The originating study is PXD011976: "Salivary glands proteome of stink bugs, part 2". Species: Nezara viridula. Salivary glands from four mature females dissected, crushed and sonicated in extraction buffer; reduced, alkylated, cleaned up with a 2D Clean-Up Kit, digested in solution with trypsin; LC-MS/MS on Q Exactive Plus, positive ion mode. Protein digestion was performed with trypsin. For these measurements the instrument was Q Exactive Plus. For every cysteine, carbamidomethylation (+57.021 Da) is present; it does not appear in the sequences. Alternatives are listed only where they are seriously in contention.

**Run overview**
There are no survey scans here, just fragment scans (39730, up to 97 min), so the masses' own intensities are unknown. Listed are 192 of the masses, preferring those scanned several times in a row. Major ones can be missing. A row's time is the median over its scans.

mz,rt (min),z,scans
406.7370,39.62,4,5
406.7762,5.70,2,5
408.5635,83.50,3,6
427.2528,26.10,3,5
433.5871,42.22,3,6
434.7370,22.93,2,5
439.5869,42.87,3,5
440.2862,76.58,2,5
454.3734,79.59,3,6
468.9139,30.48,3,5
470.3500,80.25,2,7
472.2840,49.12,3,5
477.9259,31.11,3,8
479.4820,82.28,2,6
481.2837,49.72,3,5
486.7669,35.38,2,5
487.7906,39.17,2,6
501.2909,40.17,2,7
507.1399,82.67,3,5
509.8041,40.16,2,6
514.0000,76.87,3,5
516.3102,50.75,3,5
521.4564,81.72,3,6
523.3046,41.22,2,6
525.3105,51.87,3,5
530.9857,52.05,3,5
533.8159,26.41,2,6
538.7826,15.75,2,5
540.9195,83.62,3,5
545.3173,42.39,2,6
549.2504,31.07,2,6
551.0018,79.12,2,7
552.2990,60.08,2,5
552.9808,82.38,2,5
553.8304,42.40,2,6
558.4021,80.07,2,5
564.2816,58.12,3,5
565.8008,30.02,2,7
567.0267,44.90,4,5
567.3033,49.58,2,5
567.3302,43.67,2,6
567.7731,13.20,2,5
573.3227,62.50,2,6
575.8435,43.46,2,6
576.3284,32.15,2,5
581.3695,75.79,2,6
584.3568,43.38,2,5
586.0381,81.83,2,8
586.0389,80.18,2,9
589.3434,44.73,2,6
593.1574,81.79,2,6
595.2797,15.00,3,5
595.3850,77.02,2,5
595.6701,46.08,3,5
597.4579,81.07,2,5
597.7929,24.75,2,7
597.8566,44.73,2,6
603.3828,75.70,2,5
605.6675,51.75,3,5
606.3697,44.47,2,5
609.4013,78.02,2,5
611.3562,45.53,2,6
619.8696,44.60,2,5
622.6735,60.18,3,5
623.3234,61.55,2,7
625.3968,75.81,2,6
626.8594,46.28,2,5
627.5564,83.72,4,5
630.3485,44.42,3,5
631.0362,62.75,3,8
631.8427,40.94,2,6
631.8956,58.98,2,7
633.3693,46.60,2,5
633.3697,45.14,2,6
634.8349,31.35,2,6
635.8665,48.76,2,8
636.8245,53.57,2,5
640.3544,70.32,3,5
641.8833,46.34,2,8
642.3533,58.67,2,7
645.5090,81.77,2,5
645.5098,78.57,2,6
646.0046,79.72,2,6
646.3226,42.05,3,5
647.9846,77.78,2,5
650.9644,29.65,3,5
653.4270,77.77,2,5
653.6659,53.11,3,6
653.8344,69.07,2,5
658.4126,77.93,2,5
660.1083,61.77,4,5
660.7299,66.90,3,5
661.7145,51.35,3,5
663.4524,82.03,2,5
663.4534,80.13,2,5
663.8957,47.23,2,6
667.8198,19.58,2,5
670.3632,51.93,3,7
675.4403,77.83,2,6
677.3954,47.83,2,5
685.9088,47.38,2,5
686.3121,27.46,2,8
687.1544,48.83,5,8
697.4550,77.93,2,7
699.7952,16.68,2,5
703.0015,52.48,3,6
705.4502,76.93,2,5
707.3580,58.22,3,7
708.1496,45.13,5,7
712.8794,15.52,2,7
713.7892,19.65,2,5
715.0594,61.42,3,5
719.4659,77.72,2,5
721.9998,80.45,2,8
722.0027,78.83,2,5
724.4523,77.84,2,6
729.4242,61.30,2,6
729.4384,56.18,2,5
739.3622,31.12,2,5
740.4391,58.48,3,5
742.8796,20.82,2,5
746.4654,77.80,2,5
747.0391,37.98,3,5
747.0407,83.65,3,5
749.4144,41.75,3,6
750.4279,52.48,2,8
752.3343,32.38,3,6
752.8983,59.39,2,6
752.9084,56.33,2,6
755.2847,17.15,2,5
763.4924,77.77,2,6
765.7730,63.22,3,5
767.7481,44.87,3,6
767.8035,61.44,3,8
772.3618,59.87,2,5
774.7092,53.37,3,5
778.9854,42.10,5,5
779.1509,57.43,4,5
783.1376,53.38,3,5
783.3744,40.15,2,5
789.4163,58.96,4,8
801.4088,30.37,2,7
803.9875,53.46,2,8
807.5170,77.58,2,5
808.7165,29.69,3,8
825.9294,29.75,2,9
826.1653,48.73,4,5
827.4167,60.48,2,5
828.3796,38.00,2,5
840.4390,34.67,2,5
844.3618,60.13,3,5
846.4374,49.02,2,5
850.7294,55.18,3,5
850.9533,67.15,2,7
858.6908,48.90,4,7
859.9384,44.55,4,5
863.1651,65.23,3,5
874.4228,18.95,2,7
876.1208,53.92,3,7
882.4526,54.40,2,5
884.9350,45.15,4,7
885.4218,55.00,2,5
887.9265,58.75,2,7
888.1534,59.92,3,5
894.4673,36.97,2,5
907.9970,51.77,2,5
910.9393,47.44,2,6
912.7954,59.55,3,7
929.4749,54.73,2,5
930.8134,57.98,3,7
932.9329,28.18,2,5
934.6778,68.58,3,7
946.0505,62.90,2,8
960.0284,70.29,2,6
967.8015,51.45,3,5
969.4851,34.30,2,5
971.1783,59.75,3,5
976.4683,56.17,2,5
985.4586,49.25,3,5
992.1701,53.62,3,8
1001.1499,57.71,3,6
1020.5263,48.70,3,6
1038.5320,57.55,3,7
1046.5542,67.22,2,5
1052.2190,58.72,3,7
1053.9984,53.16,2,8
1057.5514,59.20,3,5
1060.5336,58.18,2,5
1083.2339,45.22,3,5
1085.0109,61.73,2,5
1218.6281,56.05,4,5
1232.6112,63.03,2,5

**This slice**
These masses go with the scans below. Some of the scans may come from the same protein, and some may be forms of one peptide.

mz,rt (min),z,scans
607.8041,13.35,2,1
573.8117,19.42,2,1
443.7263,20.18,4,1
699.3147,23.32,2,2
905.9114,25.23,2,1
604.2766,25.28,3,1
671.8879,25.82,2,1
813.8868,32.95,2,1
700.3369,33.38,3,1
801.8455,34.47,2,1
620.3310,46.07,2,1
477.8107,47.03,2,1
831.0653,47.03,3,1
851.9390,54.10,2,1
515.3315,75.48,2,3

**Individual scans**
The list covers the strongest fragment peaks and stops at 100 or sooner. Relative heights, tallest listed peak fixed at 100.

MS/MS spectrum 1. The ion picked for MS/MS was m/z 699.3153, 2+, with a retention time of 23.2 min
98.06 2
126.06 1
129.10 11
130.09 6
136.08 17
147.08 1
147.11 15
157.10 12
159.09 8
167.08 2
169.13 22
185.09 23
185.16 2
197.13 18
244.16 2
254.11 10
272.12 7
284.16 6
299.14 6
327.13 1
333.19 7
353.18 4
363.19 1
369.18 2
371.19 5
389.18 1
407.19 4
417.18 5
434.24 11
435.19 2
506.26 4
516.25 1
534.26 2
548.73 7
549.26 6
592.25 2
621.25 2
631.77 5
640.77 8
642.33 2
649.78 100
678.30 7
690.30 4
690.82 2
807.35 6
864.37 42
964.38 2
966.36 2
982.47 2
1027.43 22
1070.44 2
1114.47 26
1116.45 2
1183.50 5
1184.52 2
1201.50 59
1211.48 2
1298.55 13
Fragment assignments:
ion	m/z
y11^2+	649.78
y10	1201.50
y7	864.37
y9	1114.47
internal PS	185.09
a2	169.13
y8	1027.43
b2	197.13
Imm-Y	136.08
y1	147.11
y11	1298.55
internal PS-CO	157.10
y1-H2O	129.10
y3	434.24
internal PSS-H2O	254.11
y11-H2O^2+	640.77
Imm-W	159.09
y2	333.19
y9-H2O^2+	548.73
internal PSS	272.12
y5	678.30
y4	549.26
y1-NH3	130.09
b3	284.16
y6	807.35
y10-H2O	1183.50
b4	371.19
a5	506.26
prec-H2O^2+	690.30
b4-H2O	353.18
internal PSSY	435.19
y10-H2O^2+	592.25
b5	534.26
internal PS-H2O	167.08
internal PSSYGE	621.25
b9	964.38
b5-H2O	516.25
Best hit: VPSSYGEEDTWK
Confidence: 0.99
Could also be: none found

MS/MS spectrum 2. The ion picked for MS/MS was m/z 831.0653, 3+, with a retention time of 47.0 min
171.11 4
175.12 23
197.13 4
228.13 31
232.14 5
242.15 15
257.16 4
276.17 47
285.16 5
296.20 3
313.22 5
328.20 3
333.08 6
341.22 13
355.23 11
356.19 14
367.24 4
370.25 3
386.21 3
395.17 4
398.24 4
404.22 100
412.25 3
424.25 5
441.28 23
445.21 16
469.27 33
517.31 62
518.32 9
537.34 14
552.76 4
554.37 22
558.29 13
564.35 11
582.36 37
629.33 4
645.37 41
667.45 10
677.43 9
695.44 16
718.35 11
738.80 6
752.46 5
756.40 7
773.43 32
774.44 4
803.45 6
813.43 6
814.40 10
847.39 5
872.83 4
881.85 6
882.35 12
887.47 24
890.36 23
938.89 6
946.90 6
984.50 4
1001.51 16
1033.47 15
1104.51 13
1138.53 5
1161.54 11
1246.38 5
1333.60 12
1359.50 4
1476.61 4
Fragment assignments: no assignments
Best hit: no peptide assigned

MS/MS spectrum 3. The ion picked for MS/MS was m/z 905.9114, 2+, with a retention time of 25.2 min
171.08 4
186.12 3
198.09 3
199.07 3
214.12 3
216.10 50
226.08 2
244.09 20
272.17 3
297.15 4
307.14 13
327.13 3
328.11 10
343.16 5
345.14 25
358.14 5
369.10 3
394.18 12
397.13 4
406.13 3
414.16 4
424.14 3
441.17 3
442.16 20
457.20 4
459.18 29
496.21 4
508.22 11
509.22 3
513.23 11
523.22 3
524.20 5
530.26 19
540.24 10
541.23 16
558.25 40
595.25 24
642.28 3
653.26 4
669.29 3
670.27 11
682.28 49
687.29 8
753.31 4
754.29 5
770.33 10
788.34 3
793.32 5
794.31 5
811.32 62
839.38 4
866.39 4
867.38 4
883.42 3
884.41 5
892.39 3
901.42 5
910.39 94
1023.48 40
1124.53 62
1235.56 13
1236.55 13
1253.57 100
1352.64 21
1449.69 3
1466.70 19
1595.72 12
Fragment assignments:
ion	m/z
y11	1253.57
y8	910.39
y10	1124.53
y7	811.32
b2	216.10
y6	682.28
b5	558.25
y9	1023.48
b4	459.18
b3	345.14
y5	595.25
y12	1352.64
b4-NH3	442.16
internal NE	244.09
a5	530.26
b5-NH3	541.23
y11-H2O	1235.56
y11-NH3	1236.55
y2	307.14
y14	1595.72
y3	394.18
b6-NH3	670.27
y4	508.22
b5-H2O	540.24
b7-H2O	770.33
b3-NH3	328.11
b6	687.29
internal NEN	358.14
b8	901.42
b8-NH3	884.41
internal ENV	343.16
y7-H2O	793.32
y7-NH3	794.31
internal NENV	457.20
b3-H2O	327.13
b8-H2O	883.42
b2-NH3	199.07
b2-H2O	198.09
internal NV	214.12
b6-H2O	669.29
y8-H2O	892.39
b7	788.34
b4-H2O	441.17
internal NE-H2O	226.08
Best hit: TNENVETIVESSNSCK
Confidence: 0.99
Could also be: none found

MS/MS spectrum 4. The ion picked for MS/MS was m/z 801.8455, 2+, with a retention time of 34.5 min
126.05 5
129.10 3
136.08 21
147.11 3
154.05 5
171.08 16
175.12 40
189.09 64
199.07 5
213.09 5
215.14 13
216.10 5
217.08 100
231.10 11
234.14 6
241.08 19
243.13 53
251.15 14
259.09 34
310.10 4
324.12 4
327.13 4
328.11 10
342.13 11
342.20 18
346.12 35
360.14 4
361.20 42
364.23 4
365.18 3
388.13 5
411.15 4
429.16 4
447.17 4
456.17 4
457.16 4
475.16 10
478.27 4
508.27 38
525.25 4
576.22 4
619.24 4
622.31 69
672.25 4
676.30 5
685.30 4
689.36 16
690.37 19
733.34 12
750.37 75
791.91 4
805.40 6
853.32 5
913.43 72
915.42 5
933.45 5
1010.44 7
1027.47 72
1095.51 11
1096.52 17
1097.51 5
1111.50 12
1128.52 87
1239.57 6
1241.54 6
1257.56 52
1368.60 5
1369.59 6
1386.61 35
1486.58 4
Fragment assignments:
ion	m/z
b2	217.08
y8	1128.52
y5	750.37
y7	1027.47
y6	913.43
y4	622.31
a2	189.09
y9	1257.56
y2	361.20
y1	175.12
y3	508.27
b3	346.12
y10	1386.61
internal EE	259.09
Imm-Y	136.08
internal EE-H2O	241.08
y8-NH3	1111.50
y5-NH3	733.34
internal ET	231.10
internal EET-H2O	342.13
b3-H2O	328.11
b4	475.16
y7-NH3	1010.44
y10-NH3	1369.59
internal ET-H2O	213.09
y10-H2O	1368.60
internal TN	216.10
b7	853.32
b2-H2O	199.07
internal EEE	388.13
b4-H2O	457.16
b6-H2O	672.25
internal EET	360.14
y10-NH3^2+	685.30
a4	447.17
b5	576.22
Best hit: SEEETNYQNFWR
Confidence: 0.99
Could also be: none found
Probably mixed in: LEVYYQDPNLMSK, charge 2, m/z 800.39; its peaks: y1 147.11, y2 234.14, b2 243.13, b3 342.20, y3 365.18, y6 689.36, y9 1095.51

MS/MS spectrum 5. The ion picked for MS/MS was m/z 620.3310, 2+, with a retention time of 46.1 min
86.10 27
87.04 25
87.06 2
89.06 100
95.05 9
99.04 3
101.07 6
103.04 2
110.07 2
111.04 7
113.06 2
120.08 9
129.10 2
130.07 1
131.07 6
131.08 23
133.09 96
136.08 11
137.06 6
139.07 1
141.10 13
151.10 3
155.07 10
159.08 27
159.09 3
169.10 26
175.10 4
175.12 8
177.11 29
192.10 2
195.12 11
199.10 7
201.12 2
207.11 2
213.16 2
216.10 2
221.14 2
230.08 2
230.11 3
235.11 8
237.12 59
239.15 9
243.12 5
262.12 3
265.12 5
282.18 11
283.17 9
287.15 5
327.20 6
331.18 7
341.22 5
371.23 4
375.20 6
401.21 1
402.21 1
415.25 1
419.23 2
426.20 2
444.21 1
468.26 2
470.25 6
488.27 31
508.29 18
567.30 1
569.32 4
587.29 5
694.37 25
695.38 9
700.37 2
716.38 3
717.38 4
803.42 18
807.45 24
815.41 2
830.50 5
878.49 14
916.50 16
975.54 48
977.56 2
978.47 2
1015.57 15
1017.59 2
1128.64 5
Fragment assignments:
ion	m/z
a2	237.12
y8	975.54
y8^2+	488.27
Imm-L/I	86.10
y5	694.37
y6	807.45
y4	508.29
y7	878.49
Imm-Y	136.08
internal PAL	282.18
y1	175.12
b2	265.12
Imm-W	159.09
internal PALW	468.26
Best hit: TYPALWGLYR
Confidence: 0.90
Could also be: none found

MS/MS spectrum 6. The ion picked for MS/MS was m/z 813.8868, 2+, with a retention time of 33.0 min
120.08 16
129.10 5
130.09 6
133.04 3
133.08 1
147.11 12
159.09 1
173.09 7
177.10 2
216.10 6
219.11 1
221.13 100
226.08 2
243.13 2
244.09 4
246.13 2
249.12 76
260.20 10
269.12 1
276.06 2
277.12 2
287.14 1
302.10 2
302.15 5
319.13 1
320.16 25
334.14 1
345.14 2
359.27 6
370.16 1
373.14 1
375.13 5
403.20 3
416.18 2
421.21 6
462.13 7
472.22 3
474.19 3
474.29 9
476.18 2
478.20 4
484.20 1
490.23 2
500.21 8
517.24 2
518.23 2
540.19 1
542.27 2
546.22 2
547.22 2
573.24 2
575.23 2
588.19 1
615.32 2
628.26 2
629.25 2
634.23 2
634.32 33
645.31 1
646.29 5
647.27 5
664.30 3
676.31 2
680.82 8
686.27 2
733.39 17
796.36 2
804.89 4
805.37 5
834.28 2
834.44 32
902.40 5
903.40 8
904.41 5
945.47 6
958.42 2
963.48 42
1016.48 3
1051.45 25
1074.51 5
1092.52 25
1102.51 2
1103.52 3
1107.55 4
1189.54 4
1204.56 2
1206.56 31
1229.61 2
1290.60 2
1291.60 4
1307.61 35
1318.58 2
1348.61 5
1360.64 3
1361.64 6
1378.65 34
Fragment assignments:
ion	m/z
a2	221.13
b2	249.12
y8	963.48
y11	1307.61
y12	1378.65
y5	634.32
y7	834.44
y10	1206.56
b3	320.16
y9	1092.52
y6	733.39
Imm-F	120.08
y1	147.11
y2	260.20
y4	474.29
y12-H2O^2+	680.82
internal AT	173.09
y8-H2O	945.47
y1-NH3	130.09
internal TN	216.10
y3	359.27
b4	421.21
b3-H2O	302.15
b6-NH3	647.27
y1-H2O	129.10
prec-NH3^2+	805.37
internal VCD	375.13
y9-H2O	1074.51
b6-H2O	646.29
y10-NH3	1189.54
internal NE	244.09
b4-H2O	403.20
y12-H2O	1360.64
Imm-C(cam)	133.04
b6	664.30
b5-H2O	517.24
b5-NH3	518.23
y11-NH3	1290.60
internal ATNE	416.18
internal TVCD	476.18
internal NE-H2O	226.08
internal TNE	345.14
internal CD	276.06
internal FA	219.11
y11-H2O^2+	645.31
internal NEE	373.14
internal ATN-H2O	269.12
internal ATN	287.14
Best hit: TFATNEETVCDVIK
Confidence: 0.99
Could also be: none found
Probably mixed in: FEGSTSISSADYFGR, charge 2, m/z 812.37; its peaks: b2 277.12, b3 334.14, y4 542.27, y8 902.40, y10 1102.51

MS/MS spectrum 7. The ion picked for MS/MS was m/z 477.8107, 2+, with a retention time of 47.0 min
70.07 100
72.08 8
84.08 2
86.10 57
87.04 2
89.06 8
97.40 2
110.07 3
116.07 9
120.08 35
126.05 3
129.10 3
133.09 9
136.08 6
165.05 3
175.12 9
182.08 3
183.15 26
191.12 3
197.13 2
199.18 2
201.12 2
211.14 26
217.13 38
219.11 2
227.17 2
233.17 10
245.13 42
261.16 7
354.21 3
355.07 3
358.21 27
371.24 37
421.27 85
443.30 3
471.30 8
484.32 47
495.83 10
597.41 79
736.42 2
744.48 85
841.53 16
Fragment assignments:
ion	m/z
Imm-P	70.07
y7^2+	421.27
y6	744.48
y5	597.41
Imm-L/I	86.10
y4	484.32
internal PF	245.13
internal PF-CO	217.13
y3	371.24
Imm-F	120.08
b3	358.21
a2	183.15
b2	211.14
y7	841.53
internal FI-CO	233.17
y1	175.12
b4	471.30
Imm-V	72.08
internal FI	261.16
y3-NH3	354.21
a4	443.30
internal IL	227.17
internal IL-CO	199.18
internal PV	197.13
Best hit: LPFILPVR
Confidence: 0.99
Could also be: none found

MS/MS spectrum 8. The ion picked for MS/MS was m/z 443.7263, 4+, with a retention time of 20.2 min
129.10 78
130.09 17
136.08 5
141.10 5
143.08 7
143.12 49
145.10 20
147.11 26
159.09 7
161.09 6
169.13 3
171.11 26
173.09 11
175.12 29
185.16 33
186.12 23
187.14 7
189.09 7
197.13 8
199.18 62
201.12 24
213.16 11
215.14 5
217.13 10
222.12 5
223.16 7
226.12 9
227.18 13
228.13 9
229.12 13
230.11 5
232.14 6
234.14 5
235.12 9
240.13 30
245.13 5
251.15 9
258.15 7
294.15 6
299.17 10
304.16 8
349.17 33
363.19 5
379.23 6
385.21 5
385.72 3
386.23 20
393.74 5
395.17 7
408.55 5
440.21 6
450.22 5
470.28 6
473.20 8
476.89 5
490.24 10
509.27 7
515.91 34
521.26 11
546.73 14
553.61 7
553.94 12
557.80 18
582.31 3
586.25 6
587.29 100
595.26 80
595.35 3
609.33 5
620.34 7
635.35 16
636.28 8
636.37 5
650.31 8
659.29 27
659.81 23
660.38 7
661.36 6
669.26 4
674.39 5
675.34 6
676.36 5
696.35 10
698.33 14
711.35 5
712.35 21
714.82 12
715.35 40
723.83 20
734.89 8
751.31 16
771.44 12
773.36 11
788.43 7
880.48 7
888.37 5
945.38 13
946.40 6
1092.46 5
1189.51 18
Fragment assignments:
ion	m/z
y11^2+	595.26
y1-H2O	129.10
a2	199.18
y14^3+	515.91
y1	147.11
y13^2+	723.83
y11	1189.51
y1-NH3	130.09
y7	751.31
y10^2+	546.73
y9	945.38
b2	227.18
y15^3+ isotope	553.94
y13-H2O^2+	714.82
y5	521.26
y14^2+	773.36
y3-H2O^2+	173.09
b13-H2O^2+	696.35
y12-H2O^2+	650.31
y6	636.28
y9^2+	473.20
y15^3+	553.61
y2-H2O	258.15
y11-H2O^2+	586.25
y10	1092.46
y4	450.22
y8	888.37
y3	363.19
internal PFGHDD	669.26
Best hit: IIVEKPFGHDDASSEK
Confidence: 0.99
Could also be: none found

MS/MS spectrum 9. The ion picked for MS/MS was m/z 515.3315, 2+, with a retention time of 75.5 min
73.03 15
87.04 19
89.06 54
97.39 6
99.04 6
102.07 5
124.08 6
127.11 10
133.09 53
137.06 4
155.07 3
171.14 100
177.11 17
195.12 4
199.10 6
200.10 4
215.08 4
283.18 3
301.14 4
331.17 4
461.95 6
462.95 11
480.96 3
Fragment assignments: no assignments
Best hit: unassigned

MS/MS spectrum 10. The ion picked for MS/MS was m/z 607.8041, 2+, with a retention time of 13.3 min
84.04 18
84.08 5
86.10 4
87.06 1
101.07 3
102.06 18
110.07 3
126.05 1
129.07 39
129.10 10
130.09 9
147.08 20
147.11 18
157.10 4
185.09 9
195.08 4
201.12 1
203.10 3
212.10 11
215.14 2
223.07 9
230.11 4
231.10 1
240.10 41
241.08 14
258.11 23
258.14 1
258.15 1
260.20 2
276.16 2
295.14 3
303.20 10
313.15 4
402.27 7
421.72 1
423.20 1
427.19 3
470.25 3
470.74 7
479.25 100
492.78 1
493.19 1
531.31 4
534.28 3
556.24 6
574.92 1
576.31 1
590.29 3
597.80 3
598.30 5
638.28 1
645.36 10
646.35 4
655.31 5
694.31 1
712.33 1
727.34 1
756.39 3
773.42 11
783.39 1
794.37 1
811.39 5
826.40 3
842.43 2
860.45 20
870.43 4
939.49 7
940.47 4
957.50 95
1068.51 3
Fragment assignments:
ion	m/z
y9^2+	479.25
y9	957.50
b2-H2O	240.10
b2	258.11
y8	860.45
a1	102.06
y1	147.11
Imm-E-H2O	84.04
b2-NH3	241.08
y7	773.42
y6	645.36
y3	303.20
y1-H2O	129.10
y1-NH3	130.09
internal PS	185.09
y9-NH3^2+	470.74
y9-H2O	939.49
y4	402.27
internal PSQNE	556.24
Imm-K-NH3	84.08
internal PSQNEV	655.31
internal VG	157.10
a2	230.11
y9-NH3	940.47
internal QPS	313.15
y5	531.31
internal QPS-H2O	295.14
y9-H2O^2+	470.25
y10-H2O^2+	534.28
Imm-Q	101.07
y7-NH3	756.39
internal PSQN	427.19
y8-H2O	842.43
Imm-N	87.06
Best hit: EQPSQNEVGVK
Confidence: 0.99
Could also be: none found

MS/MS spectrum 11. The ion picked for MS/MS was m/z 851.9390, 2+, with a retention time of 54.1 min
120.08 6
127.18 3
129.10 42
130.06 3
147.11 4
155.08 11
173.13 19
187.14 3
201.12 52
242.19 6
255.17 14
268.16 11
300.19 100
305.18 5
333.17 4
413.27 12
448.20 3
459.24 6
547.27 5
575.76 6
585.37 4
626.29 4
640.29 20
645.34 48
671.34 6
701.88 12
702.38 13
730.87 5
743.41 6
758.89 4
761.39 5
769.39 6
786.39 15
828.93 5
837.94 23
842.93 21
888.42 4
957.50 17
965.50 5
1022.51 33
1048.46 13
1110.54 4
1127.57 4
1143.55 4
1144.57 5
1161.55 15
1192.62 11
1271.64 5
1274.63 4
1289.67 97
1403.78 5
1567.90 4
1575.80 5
Fragment assignments: no assignments
Best hit: no peptide assigned
Seems to contain ions of: SLVLPGIGGFTIVDGEK, charge 2, m/z 851.48; its peaks: y1 147.11, b2 201.12, b3 300.19, y3 333.17, b4 413.27, y4 448.20, y5 547.27, y9 965.50, y10 1022.51, y12 1192.62, y13 1289.67

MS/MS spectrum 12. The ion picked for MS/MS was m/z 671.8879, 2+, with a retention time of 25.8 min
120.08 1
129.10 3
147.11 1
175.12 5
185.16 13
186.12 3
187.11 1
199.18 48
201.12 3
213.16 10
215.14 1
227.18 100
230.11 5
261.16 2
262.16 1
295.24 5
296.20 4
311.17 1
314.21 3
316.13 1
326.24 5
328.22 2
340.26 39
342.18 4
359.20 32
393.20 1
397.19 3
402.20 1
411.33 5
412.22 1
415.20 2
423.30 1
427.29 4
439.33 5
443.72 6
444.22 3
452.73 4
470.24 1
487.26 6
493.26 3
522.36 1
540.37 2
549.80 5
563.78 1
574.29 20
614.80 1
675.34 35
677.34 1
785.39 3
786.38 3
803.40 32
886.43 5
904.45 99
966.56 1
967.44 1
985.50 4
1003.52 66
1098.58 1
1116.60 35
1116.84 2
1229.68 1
Fragment assignments:
ion	m/z
b2	227.18
y8	904.45
y9	1003.52
a2	199.18
b3	340.26
y10	1116.60
y6	675.34
y7	803.40
y3	359.20
y5	574.29
internal IV-CO	185.16
internal IV	213.16
y8-H2O^2+	443.72
y4	487.26
y10-H2O^2+	549.80
y8-H2O	886.43
b4	439.33
a4	411.33
y1	175.12
internal LIV	326.24
internal TQ	230.11
y8^2+	452.73
y3-NH3	342.18
y9-H2O	985.50
internal IVT-H2O	296.20
internal LIVT	427.29
y7-NH3	786.38
y9-H2O^2+	493.26
internal VT	201.12
internal IVT	314.21
y7-H2O	785.39
y8-NH3^2+	444.22
b5	540.37
y10-H2O	1098.58
y11	1229.68
b9-H2O	966.56
y7-H2O^2+	393.20
y4-NH3	470.24
b5-H2O	522.36
y7^2+	402.20
Best hit: LLIVTQTSQPSR
Confidence: 0.99
Could also be: none found

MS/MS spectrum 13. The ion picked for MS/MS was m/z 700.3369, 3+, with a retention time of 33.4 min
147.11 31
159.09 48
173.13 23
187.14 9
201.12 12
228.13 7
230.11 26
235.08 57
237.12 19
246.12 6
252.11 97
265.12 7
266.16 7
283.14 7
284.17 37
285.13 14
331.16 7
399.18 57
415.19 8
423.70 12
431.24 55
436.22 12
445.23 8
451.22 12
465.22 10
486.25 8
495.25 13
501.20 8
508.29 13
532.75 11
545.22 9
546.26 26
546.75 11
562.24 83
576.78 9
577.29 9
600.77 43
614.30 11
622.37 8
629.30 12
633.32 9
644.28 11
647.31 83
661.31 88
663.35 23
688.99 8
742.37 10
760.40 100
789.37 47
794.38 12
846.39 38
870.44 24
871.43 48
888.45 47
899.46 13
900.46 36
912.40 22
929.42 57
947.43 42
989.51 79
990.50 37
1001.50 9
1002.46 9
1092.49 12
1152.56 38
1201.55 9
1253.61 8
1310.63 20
Fragment assignments:
ion	m/z
y6	760.40
b2	252.11
b5	661.31
y5	647.31
b4	562.24
b2-NH3	235.08
b3	399.18
b8-H2O	929.42
y3	431.24
y7-NH3	871.43
y7	888.45
b6	789.37
b8	947.43
y9	1152.56
b7	846.39
y2	284.17
y1	147.11
internal TQ	230.11
y4	546.26
y7-H2O	870.44
y11	1310.63
internal TY-CO	237.12
internal HF	285.13
y8^2+	495.25
b7^2+	423.70
y7-NH3^2+	436.22
b9-H2O	1092.49
y5-H2O	629.30
b5-NH3	644.28
b9-H2O^2+	546.75
b8-H2O^2+	465.22
a5	633.32
y9^2+ isotope	577.29
b4-NH3	545.22
y9^2+	576.78
y8-H2O^2+	486.25
b7-NH3^2+	415.19
y10	1253.61
internal VQ	228.13
internal TY	265.12
b5^2+	331.16
y2-H2O	266.16
Best hit: NHFYVQGTYTQLTDFHK
Confidence: 0.99
Could also be: none found

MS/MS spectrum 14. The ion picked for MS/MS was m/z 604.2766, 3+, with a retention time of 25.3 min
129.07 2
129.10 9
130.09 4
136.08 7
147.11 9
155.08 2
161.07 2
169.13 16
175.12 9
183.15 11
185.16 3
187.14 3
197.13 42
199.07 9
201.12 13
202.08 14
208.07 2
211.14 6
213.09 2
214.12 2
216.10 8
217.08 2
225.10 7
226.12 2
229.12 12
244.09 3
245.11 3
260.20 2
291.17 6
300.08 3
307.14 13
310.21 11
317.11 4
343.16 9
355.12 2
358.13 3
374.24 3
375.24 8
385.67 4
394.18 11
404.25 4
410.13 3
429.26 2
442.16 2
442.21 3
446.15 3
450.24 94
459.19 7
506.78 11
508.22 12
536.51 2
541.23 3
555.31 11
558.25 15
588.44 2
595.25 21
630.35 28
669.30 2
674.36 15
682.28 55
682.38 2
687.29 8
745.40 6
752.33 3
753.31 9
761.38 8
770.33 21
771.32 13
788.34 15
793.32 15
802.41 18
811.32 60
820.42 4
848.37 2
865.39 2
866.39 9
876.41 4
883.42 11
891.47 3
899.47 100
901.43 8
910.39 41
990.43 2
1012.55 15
Same neutral mass as scan 3, in a different charge state and at about the same time. Shared peaks include scan 3's b8, y2, y3, y4, y5, y6, y7 and y8.
Fragment assignments:
ion	m/z
y7	811.32
y6	682.28
y8	910.39
b7-H2O	770.33
y5	595.25
b7	788.34
y7-H2O	793.32
b5	558.25
y2	307.14
y4	508.22
b8-H2O	883.42
y3	394.18
internal ENV	343.16
b2-NH3	199.07
y1	147.11
y1-H2O	129.10
b8	901.43
b6	687.29
b2	216.10
b4	459.19
y1-NH3	130.09
internal NEN	358.13
b4-NH3	442.16
Best hit: TNENVETIVESSNSCK
Confidence: 0.99
Could also be: none found

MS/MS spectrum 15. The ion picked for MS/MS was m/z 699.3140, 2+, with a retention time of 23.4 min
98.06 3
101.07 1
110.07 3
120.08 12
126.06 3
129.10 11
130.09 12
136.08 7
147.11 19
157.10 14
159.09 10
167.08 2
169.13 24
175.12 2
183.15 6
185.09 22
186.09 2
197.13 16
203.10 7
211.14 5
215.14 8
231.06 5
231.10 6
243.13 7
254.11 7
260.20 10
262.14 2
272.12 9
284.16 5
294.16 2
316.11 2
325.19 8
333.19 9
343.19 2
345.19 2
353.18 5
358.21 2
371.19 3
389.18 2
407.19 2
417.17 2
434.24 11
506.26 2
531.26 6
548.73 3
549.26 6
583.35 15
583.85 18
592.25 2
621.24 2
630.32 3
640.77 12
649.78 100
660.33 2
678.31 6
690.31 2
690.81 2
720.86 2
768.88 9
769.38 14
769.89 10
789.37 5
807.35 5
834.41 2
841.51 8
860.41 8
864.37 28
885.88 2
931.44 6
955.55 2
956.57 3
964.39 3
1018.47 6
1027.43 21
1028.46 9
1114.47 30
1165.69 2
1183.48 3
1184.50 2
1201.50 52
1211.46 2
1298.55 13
Same precursor as scan 1 and at about the same time. Shared peaks include that scan's y5, y6, y7, y8, y9, y10, y11 and y11^2+.
Fragment assignments:
ion	m/z
y11^2+	649.78
y10	1201.50
y9	1114.47
y7	864.37
a2	169.13
internal PS	185.09
y8	1027.43
y1	147.11
b2	197.13
internal PS-CO	157.10
y11	1298.55
y11-H2O^2+	640.77
y1-NH3	130.09
y3	434.24
y1-H2O	129.10
Imm-W	159.09
y2	333.19
internal PSS	272.12
Imm-Y	136.08
internal PSS-H2O	254.11
y4-H2O	531.26
y4	549.26
y5	678.31
y6	807.35
b3	284.16
b4-H2O	353.18
y10-H2O	1183.48
y9-H2O^2+	548.73
b9	964.39
b4	371.19
prec-H2O^2+ isotope	690.81
internal GEE	316.11
a4	343.19
y10-H2O^2+	592.25
prec-H2O^2+	690.31
internal PS-H2O	167.08
Best hit: VPSSYGEEDTWK
Confidence: 0.99
Could also be: none found

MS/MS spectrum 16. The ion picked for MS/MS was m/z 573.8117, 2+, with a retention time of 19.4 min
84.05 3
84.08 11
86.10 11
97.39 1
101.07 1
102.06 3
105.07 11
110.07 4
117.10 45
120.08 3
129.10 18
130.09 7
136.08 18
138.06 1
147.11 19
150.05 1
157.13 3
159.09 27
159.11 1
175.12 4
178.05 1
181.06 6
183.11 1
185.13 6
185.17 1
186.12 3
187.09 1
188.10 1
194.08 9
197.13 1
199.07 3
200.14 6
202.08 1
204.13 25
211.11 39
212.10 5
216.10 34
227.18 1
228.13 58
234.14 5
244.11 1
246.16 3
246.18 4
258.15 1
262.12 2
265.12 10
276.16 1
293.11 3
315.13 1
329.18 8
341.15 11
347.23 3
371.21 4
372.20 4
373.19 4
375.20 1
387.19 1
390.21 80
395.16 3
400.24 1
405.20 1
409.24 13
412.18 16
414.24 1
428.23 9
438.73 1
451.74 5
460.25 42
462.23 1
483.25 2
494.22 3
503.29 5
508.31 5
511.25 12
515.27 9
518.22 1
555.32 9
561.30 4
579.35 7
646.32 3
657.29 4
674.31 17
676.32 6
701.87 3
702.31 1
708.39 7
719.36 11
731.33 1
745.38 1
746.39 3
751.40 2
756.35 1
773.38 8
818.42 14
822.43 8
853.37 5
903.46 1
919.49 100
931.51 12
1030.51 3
Fragment assignments:
ion	m/z
y8	919.49
b2	228.13
y8^2+	460.25
b2-NH3	211.11
y1	147.11
Imm-Y	136.08
y1-H2O	129.10
internal PNEAVY	674.31
internal PNEA	412.18
y3	409.24
internal PNEAV	511.25
internal PNE	341.15
Imm-K-NH3	84.08
y9-H2O^2+	515.27
y7	822.43
y1-NH3	130.09
y5	579.35
y6	708.39
a2	200.14
y8-NH3^2+	451.74
y4	508.31
y2	246.18
Imm-E-H2O	84.05
Imm-E	102.06
internal NEA	315.13
Imm-Q	101.07
Best hit: VQPNEAVYVK
Confidence: 0.99
Could also be: none found

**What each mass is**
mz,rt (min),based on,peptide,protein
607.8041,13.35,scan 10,EQPSQNEVGVK,Uncharacterized protein (A0A9P0EEJ1)
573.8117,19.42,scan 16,VQPNEAVYVK,Glucose-6-phosphate 1-dehydrogenase (A0A9P0GZV9)
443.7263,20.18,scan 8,IIVEKPFGHDDASSEK,Glucose-6-phosphate 1-dehydrogenase (A0A9P0GZV9)
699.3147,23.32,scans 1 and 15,VPSSYGEEDTWK,Uncharacterized protein (A0A9P0EEJ1)
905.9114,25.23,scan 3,TNENVETIVESSNSCK,Uncharacterized protein (A0A9P0EEJ1)
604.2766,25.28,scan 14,TNENVETIVESSNSCK,Uncharacterized protein (A0A9P0EEJ1)
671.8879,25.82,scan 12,LLIVTQTSQPSR,Uncharacterized protein (A0A9P0EEJ1)
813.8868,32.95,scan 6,TFATNEETVCDVIK,Uncharacterized protein (A0A9P0EEJ1)
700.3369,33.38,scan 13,NHFYVQGTYTQLTDFHK,Glucose-6-phosphate 1-dehydrogenase (A0A9P0GZV9)
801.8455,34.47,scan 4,SEEETNYQNFWR,Glucose-6-phosphate 1-dehydrogenase (A0A9P0GZV9)
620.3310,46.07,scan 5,TYPALWGLYR,Glucose-6-phosphate 1-dehydrogenase (A0A9P0GZV9)
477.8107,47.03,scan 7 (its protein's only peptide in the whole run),LPFILPVR,GST N-terminal domain-containing protein (A0A9P0MQ15) (rests on one peptide)
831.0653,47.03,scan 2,not assigned,-
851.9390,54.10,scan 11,not assigned,-
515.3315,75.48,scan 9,"probably a PEG-type polymer or detergent, in a series 44.026 Da apart in neutral mass",-

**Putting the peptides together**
- Scans 1, 3, 6, 10, 12, 14 and 15: 5 peptides of Uncharacterized protein (NEZAVI_LOCUS4152, A0A9P0EEJ1). These scans cover residues 498-550 and 618-629 of its 734 residues.
- Scans 4, 5, 8, 13 and 16: 5 peptides of Glucose-6-phosphate 1-dehydrogenase (NEZAVI_LOCUS4451, A0A9P0GZV9). These scans cover residues 65-74, 109-137, 184-199 and 412-421 of its 448 residues.